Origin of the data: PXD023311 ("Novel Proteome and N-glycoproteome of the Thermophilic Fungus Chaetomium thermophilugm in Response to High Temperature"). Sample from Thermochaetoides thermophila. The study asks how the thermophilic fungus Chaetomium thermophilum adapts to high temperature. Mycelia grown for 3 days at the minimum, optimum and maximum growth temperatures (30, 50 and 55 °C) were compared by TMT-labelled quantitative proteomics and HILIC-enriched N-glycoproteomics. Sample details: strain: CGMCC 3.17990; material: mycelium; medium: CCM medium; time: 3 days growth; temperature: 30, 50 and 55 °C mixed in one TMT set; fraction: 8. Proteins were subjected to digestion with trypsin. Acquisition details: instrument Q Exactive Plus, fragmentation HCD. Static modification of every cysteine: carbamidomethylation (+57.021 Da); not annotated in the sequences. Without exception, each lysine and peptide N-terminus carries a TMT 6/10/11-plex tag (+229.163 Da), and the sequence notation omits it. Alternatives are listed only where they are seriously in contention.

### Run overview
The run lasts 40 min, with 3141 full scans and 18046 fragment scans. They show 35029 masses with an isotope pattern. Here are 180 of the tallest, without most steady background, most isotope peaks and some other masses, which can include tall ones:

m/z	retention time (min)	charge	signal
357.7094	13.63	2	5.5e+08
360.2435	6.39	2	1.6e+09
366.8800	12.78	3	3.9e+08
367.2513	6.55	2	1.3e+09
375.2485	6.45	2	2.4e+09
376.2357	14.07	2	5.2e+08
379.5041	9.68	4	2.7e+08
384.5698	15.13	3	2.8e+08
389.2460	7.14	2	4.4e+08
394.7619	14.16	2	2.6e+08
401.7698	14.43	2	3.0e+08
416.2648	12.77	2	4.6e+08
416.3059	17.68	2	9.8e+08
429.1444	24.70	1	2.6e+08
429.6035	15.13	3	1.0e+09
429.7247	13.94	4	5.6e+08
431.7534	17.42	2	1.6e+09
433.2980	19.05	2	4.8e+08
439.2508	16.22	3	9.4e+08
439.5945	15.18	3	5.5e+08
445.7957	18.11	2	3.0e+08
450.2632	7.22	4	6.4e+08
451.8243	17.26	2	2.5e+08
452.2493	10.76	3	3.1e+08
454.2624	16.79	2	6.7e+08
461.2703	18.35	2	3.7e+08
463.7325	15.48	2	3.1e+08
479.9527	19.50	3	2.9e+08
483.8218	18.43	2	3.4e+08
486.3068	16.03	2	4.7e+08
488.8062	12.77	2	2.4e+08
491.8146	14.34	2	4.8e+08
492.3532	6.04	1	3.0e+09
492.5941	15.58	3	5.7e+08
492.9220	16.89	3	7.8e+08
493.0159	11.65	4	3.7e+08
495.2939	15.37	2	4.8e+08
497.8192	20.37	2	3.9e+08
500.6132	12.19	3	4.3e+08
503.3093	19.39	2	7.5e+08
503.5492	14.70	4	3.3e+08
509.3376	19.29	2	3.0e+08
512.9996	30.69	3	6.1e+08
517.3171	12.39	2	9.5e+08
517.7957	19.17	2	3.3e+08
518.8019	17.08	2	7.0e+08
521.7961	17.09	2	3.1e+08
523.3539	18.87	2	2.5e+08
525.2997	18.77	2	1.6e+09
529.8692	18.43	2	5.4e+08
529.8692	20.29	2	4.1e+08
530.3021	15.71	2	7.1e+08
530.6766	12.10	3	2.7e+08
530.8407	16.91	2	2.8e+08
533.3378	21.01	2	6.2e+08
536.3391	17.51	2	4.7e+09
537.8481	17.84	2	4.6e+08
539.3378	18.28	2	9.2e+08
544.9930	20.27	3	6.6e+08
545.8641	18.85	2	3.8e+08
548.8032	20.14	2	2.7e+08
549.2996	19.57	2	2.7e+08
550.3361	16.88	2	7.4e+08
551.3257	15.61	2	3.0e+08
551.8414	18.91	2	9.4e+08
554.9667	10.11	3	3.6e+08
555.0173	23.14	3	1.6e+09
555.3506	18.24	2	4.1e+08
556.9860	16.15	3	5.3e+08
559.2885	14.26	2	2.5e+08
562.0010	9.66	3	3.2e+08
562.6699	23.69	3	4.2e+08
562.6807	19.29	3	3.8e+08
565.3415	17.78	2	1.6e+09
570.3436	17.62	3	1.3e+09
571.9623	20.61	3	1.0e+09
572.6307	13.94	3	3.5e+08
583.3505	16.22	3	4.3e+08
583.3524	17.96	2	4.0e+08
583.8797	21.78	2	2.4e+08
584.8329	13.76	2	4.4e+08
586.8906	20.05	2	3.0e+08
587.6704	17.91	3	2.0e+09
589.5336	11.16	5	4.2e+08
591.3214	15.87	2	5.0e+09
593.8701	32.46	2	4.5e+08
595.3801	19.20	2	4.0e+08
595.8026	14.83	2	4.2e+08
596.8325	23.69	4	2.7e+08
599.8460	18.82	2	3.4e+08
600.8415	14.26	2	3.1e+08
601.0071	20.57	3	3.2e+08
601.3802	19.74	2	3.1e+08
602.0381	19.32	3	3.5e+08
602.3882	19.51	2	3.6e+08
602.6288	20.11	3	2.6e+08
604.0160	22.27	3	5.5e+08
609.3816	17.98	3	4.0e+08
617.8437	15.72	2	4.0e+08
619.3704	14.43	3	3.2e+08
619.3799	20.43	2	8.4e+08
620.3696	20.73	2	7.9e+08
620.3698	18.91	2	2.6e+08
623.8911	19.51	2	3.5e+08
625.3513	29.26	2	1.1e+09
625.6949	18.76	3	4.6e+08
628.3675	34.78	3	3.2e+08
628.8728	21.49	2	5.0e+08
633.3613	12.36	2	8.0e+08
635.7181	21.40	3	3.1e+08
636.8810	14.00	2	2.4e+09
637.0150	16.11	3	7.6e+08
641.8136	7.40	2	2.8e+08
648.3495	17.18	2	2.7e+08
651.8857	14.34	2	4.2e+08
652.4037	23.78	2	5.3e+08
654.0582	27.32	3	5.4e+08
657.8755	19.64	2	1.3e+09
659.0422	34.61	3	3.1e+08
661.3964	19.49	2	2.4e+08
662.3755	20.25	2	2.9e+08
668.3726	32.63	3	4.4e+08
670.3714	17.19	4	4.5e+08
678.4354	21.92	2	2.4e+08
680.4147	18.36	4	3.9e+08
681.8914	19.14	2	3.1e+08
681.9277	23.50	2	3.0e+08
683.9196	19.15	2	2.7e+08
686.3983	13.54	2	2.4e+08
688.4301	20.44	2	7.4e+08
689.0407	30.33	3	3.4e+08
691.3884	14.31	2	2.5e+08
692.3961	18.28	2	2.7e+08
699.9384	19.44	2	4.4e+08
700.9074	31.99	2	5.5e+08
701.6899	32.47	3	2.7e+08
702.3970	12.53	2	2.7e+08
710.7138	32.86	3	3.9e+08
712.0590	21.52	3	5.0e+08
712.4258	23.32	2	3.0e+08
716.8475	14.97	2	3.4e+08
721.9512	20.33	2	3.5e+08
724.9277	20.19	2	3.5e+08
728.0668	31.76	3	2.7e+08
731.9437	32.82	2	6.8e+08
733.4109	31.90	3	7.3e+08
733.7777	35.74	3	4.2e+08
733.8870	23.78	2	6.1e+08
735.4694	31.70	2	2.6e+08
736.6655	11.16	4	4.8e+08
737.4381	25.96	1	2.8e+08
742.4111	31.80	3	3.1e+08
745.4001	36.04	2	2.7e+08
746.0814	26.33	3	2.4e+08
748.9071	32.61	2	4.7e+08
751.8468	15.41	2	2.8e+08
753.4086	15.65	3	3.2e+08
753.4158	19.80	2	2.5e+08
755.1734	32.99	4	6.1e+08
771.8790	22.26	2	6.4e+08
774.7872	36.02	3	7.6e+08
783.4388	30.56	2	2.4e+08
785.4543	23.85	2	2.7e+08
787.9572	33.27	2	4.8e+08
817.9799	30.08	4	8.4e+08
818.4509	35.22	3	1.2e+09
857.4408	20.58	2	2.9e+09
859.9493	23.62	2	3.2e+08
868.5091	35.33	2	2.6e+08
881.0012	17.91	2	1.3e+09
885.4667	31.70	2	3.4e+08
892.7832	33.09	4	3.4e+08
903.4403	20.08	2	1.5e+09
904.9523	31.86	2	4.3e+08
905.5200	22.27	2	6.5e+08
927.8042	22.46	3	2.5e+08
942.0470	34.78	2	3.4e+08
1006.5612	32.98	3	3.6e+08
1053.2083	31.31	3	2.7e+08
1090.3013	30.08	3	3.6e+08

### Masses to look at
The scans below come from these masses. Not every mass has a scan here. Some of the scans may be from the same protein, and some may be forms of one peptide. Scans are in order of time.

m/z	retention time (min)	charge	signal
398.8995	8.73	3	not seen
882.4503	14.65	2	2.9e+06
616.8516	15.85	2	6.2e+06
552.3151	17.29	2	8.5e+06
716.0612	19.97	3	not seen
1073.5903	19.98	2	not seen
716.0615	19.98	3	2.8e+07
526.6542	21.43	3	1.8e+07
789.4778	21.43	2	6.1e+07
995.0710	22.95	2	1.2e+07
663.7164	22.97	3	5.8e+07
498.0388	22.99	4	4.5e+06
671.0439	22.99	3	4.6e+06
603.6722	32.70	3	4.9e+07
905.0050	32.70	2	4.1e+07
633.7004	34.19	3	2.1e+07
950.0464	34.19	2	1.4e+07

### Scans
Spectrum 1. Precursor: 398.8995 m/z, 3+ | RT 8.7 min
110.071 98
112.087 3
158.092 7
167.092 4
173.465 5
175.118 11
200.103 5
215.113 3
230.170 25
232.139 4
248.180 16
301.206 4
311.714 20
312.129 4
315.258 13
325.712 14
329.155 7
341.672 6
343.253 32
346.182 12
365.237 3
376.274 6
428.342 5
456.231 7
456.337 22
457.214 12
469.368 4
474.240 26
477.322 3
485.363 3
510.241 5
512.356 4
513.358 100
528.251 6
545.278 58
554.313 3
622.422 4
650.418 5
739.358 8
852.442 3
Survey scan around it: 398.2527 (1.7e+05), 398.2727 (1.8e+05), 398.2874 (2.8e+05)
Proposed sequence: LIGHAQNGR, probability 99%
Fragment ions: y1 175.118, y2 232.139, y3 346.182, y4 474.240, y5 545.278, y6++ 341.672, y7 739.358, y8 852.442, b1 343.253, b2 456.337, b3 513.358, b4 650.418, b4++ 325.712, y1-NH3 158.092, y2-NH3 215.113, y3-NH3 329.155, y4-H2O 456.231, y4-NH3 457.214, y5-NH3 528.251, a1 315.258, a2 428.342, a3 485.363, a4 622.422, int AQ 200.103, imm(H) 110.071, imm(R-NH3) 112.087, cleaved tag 230.170

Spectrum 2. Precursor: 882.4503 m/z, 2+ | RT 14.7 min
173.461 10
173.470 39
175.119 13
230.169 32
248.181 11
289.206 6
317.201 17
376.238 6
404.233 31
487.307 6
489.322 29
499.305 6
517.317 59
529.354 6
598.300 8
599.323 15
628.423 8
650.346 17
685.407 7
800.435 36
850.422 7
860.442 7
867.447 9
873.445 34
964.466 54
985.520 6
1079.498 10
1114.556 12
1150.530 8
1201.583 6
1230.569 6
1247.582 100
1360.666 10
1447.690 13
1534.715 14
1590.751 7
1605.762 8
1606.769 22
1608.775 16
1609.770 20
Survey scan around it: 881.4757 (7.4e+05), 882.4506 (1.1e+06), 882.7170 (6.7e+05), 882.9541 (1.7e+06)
Proposed sequence: SSLPADNAESLSTSR, probability 99%
Fragment ions: y1 175.119, y6 650.346, y8 850.422, y9 964.466, y10 1079.498, y11 1150.530, y12 1247.582, y13 1360.666, y14 1447.690, b1 317.201, b2 404.233, b3 517.317, b5 685.407, b6 800.435, b8 985.520, b9 1114.556, b10 1201.583, b3-H2O 499.305, a1 289.206, a2 376.238, a3 489.322, parent-H2O++ 873.445, cleaved tag 230.169

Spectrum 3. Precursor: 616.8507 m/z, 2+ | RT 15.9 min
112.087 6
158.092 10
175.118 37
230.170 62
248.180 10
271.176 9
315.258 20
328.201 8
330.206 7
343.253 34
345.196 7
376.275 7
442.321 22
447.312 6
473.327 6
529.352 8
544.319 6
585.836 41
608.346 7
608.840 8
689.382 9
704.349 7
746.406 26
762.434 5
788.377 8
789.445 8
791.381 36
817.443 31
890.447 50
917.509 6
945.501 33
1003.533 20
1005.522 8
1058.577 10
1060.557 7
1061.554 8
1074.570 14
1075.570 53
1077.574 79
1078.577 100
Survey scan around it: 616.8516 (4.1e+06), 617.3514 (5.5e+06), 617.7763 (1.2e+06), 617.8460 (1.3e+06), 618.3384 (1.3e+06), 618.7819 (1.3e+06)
Proposed sequence: LVSCGAQLR, probability 99%
Fragment ions: y1 175.118, y5 544.319, y6 704.349, y7 791.381, y8 890.447, b1 343.253, b2 442.321, b3 529.352, b4 689.382, b5 746.406, b6 817.443, b7 945.501, b8 1058.577, y1-NH3 158.092, y2-NH3 271.176, a1 315.258, a6 789.445, a7 917.509, imm(R-NH3) 112.087, cleaved tag 230.170

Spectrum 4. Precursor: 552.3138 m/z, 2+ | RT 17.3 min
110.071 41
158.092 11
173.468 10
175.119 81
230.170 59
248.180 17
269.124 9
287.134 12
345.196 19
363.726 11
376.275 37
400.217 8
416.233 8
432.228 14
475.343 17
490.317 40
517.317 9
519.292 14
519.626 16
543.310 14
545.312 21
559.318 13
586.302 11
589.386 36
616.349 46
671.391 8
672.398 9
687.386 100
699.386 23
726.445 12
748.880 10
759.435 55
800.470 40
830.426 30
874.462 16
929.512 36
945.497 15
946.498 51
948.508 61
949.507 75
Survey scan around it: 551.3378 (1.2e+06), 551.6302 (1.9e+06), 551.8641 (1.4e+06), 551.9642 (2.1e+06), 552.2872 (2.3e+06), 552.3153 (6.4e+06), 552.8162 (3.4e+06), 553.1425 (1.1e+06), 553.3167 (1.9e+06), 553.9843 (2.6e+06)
Proposed sequence: DSIAALER, probability 99%
Fragment ions: y1 175.119, y5 559.318, y6 672.398, y7 759.435, b1 345.196, b2 432.228, b3 545.312, b4 616.349, b5 687.386, b6 800.470, b7 929.512, y1-NH3 158.092, y2-NH3 287.134, y3-NH3 400.217, a3 517.317, parent-H2O++ 543.310, cleaved tag 230.170

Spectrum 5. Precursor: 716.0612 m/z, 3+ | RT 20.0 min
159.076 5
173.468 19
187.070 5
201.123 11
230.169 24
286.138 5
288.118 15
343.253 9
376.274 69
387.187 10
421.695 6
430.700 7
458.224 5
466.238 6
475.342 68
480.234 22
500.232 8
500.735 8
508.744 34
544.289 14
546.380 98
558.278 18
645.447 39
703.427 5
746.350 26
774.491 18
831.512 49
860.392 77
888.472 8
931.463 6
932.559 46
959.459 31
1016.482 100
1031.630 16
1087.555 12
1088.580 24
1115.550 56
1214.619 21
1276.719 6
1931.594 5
Proposed sequence: QADSDNVGVVTGEVAVK, probability 99%
Fragment ions: y1 376.274, y2 475.342, y3 546.380, y4 645.447, y5 774.491, y6 831.512, y7 932.559, y8 1031.630, b3 544.289, b5 746.350, b6 860.392, b7 959.459, b8 1016.482, b9 1115.550, b10 1214.619, a7 931.463, a9 1087.555, int TG 159.076, int AD 187.070, int VT 201.123, int GEV 286.138, int TGE 288.118, int VTGE 387.187, cleaved tag 230.169

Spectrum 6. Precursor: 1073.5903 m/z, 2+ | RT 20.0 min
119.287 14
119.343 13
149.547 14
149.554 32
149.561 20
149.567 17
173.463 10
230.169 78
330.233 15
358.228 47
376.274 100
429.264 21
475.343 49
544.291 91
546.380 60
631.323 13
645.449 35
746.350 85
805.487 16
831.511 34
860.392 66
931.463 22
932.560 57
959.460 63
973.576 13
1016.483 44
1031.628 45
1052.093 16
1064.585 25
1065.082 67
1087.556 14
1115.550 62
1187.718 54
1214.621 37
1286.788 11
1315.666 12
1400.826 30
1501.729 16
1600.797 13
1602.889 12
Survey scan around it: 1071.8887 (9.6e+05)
The same neutral mass as scan 5, in a different charge state and at about the same time. The peaks in common include that scan's b10, y1, y2, y3, y4, y6, y7 and y8.
Proposed sequence: QADSDNVGVVTGEVAVK, probability 99%
Fragment ions: y1 376.274, y2 475.343, y3 546.380, y4 645.449, y6 831.511, y7 932.560, y8 1031.628, y10 1187.718, y11 1286.788, y12 1400.826, y14 1602.889, b1 358.228, b2 429.264, b3 544.291, b4 631.323, b5 746.350, b6 860.392, b7 959.460, b8 1016.483, b9 1115.550, b10 1214.621, b11 1315.666, b13 1501.729, b14 1600.797, a1 330.233, a7 931.463, a9 1087.556, parent-H2O++ 1064.585, parent-NH3++ 1065.082, cleaved tag 230.169

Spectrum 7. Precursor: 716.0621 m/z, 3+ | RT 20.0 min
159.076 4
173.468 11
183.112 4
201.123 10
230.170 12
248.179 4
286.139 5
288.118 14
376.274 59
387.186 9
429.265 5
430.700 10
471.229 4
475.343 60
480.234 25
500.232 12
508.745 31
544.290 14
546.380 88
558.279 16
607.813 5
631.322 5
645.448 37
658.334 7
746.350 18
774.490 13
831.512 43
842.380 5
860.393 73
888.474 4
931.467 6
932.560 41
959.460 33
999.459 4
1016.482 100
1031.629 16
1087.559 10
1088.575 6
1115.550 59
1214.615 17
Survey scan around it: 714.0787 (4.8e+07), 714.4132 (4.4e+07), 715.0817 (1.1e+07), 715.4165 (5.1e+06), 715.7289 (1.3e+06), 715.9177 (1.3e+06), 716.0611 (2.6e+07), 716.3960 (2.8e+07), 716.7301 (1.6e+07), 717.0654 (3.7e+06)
The same neutral mass as scan 6, at another charge and at about the same time. The peaks in common include scan 6's b10, y1, y2, y3, y4, y6, y7 and y8.
Proposed sequence: QADSDNVGVVTGEVAVK, probability 99%
Fragment ions: y1 376.274, y2 475.343, y3 546.380, y4 645.448, y5 774.490, y6 831.512, y7 932.560, y8 1031.629, b2 429.265, b3 544.290, b4 631.322, b5 746.350, b6 860.393, b7 959.460, b8 1016.482, b9 1115.550, b10 1214.615, b6-H2O 842.380, b8-NH3 999.459, a7 931.467, a9 1087.559, int TG 159.076, int VT-H2O 183.112, int VT 201.123, int GEV 286.139, int TGE 288.118, int VTGE 387.186, cleaved tag 230.170

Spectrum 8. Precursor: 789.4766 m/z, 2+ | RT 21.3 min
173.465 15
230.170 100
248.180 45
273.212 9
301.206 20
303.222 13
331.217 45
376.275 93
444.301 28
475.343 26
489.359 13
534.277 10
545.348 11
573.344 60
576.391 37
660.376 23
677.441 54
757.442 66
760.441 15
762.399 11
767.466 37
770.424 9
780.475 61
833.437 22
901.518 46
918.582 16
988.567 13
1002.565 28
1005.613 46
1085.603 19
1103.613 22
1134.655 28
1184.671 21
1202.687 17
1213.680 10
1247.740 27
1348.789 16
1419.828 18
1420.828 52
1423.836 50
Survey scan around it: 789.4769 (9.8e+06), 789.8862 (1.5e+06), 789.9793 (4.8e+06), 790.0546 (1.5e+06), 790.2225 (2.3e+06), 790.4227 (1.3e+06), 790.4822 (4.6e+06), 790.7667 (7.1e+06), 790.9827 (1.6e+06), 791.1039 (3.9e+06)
Proposed sequence: TLESQLTTVK, probability 99%
Fragment ions: y1 376.275, y2 475.343, y3 576.391, y4 677.441, y6 918.582, y7 1005.613, y8 1134.655, y9 1247.740, b1 331.217, b2 444.301, b3 573.344, b4 660.376, b6 901.518, b7 1002.565, b8 1103.613, b9 1202.687, b5-H2O 770.424, b8-H2O 1085.603, b9-H2O 1184.671, a1 303.222, a3 545.348, parent-H2O++ 780.475, cleaved tag 230.170

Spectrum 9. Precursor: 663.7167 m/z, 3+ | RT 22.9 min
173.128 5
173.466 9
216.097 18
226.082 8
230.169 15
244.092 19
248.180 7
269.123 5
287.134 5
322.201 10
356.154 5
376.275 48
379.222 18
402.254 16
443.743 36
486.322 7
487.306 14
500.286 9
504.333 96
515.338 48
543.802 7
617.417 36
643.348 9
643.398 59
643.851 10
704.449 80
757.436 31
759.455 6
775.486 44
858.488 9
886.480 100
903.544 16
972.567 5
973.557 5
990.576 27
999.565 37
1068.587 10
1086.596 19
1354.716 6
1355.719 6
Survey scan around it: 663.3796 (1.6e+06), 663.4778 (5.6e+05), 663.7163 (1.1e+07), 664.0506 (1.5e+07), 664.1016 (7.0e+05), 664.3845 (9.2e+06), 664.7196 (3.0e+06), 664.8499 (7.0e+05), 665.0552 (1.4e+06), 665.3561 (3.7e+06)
Proposed sequence: TAIQNELSQASIQK, probability 99%
Fragment ions: y1 376.275, y2 504.333, y3 617.417, y4 704.449, y5 775.486, y6 903.544, y7 990.576, b2 402.254, b3 515.338, b4 643.398, b5 757.436, b6 886.480, b7 999.565, b8 1086.596, y2-H2O 486.322, y2-NH3 487.306, y7-H2O 972.567, y7-NH3 973.557, b8-H2O 1068.587, b11-H2O 1354.716, a6 858.488, int SQ 216.097, int NE-H2O 226.082, int NE 244.092, int SQA-H2O 269.123, int SQA 287.134, cleaved tag 230.169, b11-H2O isotope 1355.719

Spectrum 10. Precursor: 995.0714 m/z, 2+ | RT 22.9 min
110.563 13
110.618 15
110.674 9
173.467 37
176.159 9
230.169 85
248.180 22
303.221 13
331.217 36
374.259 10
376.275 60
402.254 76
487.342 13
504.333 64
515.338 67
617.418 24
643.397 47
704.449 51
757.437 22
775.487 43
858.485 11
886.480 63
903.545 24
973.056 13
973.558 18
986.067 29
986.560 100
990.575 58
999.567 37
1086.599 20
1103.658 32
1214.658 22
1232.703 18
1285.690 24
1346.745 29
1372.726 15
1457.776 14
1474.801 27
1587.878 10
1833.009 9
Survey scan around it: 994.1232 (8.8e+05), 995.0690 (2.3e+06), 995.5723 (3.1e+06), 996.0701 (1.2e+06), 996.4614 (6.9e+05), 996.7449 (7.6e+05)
Same neutral mass as scan 9, at another charge and at about the same time. The peaks in common include scan 9's b8, y1, y2, y3, y4, y5, y6 and y7.
Proposed sequence: TAIQNELSQASIQK, probability 99%
Fragment ions: y1 376.275, y2 504.333, y3 617.418, y4 704.449, y5 775.487, y6 903.545, y7 990.575, y8 1103.658, y9 1232.703, y10 1346.745, y11 1474.801, y12 1587.878, b1 331.217, b2 402.254, b3 515.338, b4 643.397, b5 757.437, b6 886.480, b7 999.567, b8 1086.599, b9 1214.658, b10 1285.690, b11 1372.726, y7-NH3 973.558, y11-NH3 1457.776, a1 303.221, a2 374.259, a3 487.342, a6 858.485, parent-H2O++ 986.067, parent-NH3++ 986.560, cleaved tag 230.169

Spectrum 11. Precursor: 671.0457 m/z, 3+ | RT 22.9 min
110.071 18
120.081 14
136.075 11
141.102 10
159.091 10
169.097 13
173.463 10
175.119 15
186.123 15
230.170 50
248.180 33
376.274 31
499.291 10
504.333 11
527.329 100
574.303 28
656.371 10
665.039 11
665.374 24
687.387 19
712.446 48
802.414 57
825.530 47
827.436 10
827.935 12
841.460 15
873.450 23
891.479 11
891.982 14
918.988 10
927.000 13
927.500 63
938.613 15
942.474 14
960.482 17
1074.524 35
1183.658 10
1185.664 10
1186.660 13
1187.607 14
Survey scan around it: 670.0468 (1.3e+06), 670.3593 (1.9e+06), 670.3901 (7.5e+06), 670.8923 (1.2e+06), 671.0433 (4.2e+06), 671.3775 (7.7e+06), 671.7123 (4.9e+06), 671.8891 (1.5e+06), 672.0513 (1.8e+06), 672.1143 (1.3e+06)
Proposed sequence: not identified

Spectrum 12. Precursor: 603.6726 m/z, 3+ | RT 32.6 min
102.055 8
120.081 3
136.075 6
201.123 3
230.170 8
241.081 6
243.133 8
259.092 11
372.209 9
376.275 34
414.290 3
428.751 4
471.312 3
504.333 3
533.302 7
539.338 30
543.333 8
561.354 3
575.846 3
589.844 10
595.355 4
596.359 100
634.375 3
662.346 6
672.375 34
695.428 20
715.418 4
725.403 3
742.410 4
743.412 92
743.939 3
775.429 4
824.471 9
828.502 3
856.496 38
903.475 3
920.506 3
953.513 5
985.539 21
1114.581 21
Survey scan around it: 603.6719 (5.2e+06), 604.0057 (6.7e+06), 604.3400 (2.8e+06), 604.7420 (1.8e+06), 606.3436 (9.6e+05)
Proposed sequence: ALEEALEEVGYK, probability 99%
Fragment ions: y1 376.275, y2 539.338, y3 596.359, y4 695.428, y5 824.471, y6 953.513, b2 414.290, b3 543.333, b4 672.375, b5 743.412, b6 856.496, b7 985.539, b8 1114.581, b5-H2O 725.403, a5 715.418, a6 828.502, int EE-H2O 241.081, int LE 243.133, int EE 259.092, imm(E) 102.055, imm(Y) 136.075, cleaved tag 230.170

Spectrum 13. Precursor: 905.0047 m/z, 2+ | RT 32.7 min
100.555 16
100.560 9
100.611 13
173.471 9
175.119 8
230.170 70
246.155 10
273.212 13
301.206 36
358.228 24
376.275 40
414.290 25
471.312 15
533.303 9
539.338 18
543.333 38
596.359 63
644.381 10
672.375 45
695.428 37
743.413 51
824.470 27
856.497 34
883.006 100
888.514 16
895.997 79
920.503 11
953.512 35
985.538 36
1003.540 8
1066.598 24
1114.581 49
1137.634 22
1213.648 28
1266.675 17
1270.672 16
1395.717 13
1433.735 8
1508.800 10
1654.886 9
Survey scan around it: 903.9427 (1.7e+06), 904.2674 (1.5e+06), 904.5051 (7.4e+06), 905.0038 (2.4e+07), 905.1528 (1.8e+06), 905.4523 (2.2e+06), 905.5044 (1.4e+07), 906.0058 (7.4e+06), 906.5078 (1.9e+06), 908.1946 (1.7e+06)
The same neutral mass as scan 12, at another charge and at about the same time. Recurring here: that scan's b7, b8, y1, y2, y3, y4, y5 and y6.
Proposed sequence: ALEEALEEVGYK, probability 99%
Fragment ions: y1 376.275, y2 539.338, y3 596.359, y4 695.428, y5 824.470, y6 953.512, y7 1066.598, y8 1137.634, y9 1266.675, y10 1395.717, y11 1508.800, b1 301.206, b2 414.290, b3 543.333, b4 672.375, b5 743.413, b6 856.497, b7 985.538, b8 1114.581, b9 1213.648, b10 1270.672, b11 1433.735, a1 273.212, a4 644.381, parent-H2O++ 895.997, cleaved tag 230.170

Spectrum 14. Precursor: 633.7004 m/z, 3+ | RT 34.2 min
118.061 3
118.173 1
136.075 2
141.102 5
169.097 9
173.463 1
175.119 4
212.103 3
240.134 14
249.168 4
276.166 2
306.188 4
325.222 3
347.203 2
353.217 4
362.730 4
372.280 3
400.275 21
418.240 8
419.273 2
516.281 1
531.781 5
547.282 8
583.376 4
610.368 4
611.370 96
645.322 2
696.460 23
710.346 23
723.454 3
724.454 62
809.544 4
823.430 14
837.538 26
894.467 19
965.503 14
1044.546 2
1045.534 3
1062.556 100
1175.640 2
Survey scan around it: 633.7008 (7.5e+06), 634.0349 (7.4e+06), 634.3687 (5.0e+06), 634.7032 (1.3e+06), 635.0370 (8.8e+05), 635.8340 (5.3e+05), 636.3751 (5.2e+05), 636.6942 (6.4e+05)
Proposed sequence: GLPNILPAALYEAATR, probability 99%
Fragment ions: y1 175.119, y2 276.166, y3 347.203, y4 418.240, y5 547.282, y6 710.346, y7 823.430, y8 894.467, y9 965.503, y10 1062.556, y10++ 531.781, y11 1175.640, b2 400.275, b4 611.370, b5 724.454, b6 837.538, y10-H2O 1044.546, y10-NH3 1045.534, a2 372.280, a4 583.376, a5 696.460, a6 809.544, int PA-CO 141.102, int PA 169.097, int PN 212.103, int PAA 240.134, int LPAA 353.217, int PAALY 516.281, int PAALYE 645.322, imm(Y) 136.075

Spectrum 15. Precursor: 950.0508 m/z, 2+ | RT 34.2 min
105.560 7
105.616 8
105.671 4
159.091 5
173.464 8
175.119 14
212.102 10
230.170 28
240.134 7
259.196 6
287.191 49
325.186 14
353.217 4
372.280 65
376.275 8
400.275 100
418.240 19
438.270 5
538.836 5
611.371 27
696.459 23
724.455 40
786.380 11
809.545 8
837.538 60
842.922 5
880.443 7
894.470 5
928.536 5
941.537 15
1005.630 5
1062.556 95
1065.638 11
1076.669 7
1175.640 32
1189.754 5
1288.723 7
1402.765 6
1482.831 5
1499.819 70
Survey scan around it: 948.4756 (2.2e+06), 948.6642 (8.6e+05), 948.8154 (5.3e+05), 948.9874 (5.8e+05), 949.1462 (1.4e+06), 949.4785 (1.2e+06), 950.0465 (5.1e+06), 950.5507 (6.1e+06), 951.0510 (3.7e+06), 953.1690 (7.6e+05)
The same neutral mass as scan 14, at another charge and at about the same time. The peaks in common include that scan's b4, b5, b6, y1, y4, y8, y10 and y11.
Proposed sequence: GLPNILPAALYEAATR, probability 99%
Fragment ions: y1 175.119, y4 418.240, y8 894.470, y10 1062.556, y11 1175.640, y12 1288.723, y13 1402.765, y14 1499.819, b1 287.191, b2 400.275, b4 611.371, b5 724.455, b6 837.538, b8 1005.630, b9 1076.669, b10 1189.754, a1 259.196, a2 372.280, a5 696.459, a6 809.545, parent-NH3++ 941.537, int PN 212.102, int PAA 240.134, int LPN 325.186, int LPAA 353.217, int LPNI 438.270, cleaved tag 230.170

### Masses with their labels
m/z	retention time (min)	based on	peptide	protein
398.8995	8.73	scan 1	LIGHAQNGR	Putative calcium ion binding protein (G0S1Y0)
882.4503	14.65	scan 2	SSLPADNAESLSTSR	Putative calcium ion binding protein (G0S1Y0)
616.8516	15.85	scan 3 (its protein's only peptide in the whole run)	LVSCGAQLR	F-box domain-containing protein (G0SGR3) (rests on one peptide)
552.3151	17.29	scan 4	DSIAALER	Putative calcium ion binding protein (G0S1Y0)
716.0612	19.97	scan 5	QADSDNVGVVTGEVAVK	Putative calcium ion binding protein (G0S1Y0)
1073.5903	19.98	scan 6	QADSDNVGVVTGEVAVK	Putative calcium ion binding protein (G0S1Y0)
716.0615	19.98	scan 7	QADSDNVGVVTGEVAVK	Putative calcium ion binding protein (G0S1Y0)
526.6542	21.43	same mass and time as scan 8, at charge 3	TLESQLTTVK	Putative calcium ion binding protein (G0S1Y0)
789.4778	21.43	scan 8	TLESQLTTVK	Putative calcium ion binding protein (G0S1Y0)
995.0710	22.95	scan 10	TAIQNELSQASIQK	Putative calcium ion binding protein (G0S1Y0)
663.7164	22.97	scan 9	TAIQNELSQASIQK	Putative calcium ion binding protein (G0S1Y0)
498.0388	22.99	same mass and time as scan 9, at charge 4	TAIQNELSQASIQK	Putative calcium ion binding protein (G0S1Y0)
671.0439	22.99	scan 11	unlabelled	-
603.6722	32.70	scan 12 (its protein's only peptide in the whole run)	ALEEALEEVGYK	alanine--glyoxylate transaminase (G0RZB6) (rests on one peptide)
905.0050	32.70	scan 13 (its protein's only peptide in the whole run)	ALEEALEEVGYK	alanine--glyoxylate transaminase (G0RZB6) (rests on one peptide)
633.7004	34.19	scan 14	GLPNILPAALYEAATR	Putative calcium ion binding protein (G0S1Y0)
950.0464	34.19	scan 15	GLPNILPAALYEAATR	Putative calcium ion binding protein (G0S1Y0)

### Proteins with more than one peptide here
- Scans 1, 2, 4, 5, 6, 7, 8, 9, 10, 14 and 15: 7 peptides of Putative calcium ion binding protein (CTHT_0015240, G0S1Y0, Chaetomium thermophilum). These scans cover residues 29-45, 83-91, 216-231, 545-558, 581-590, 809-823 and 1231-1238 of its 1274 residues.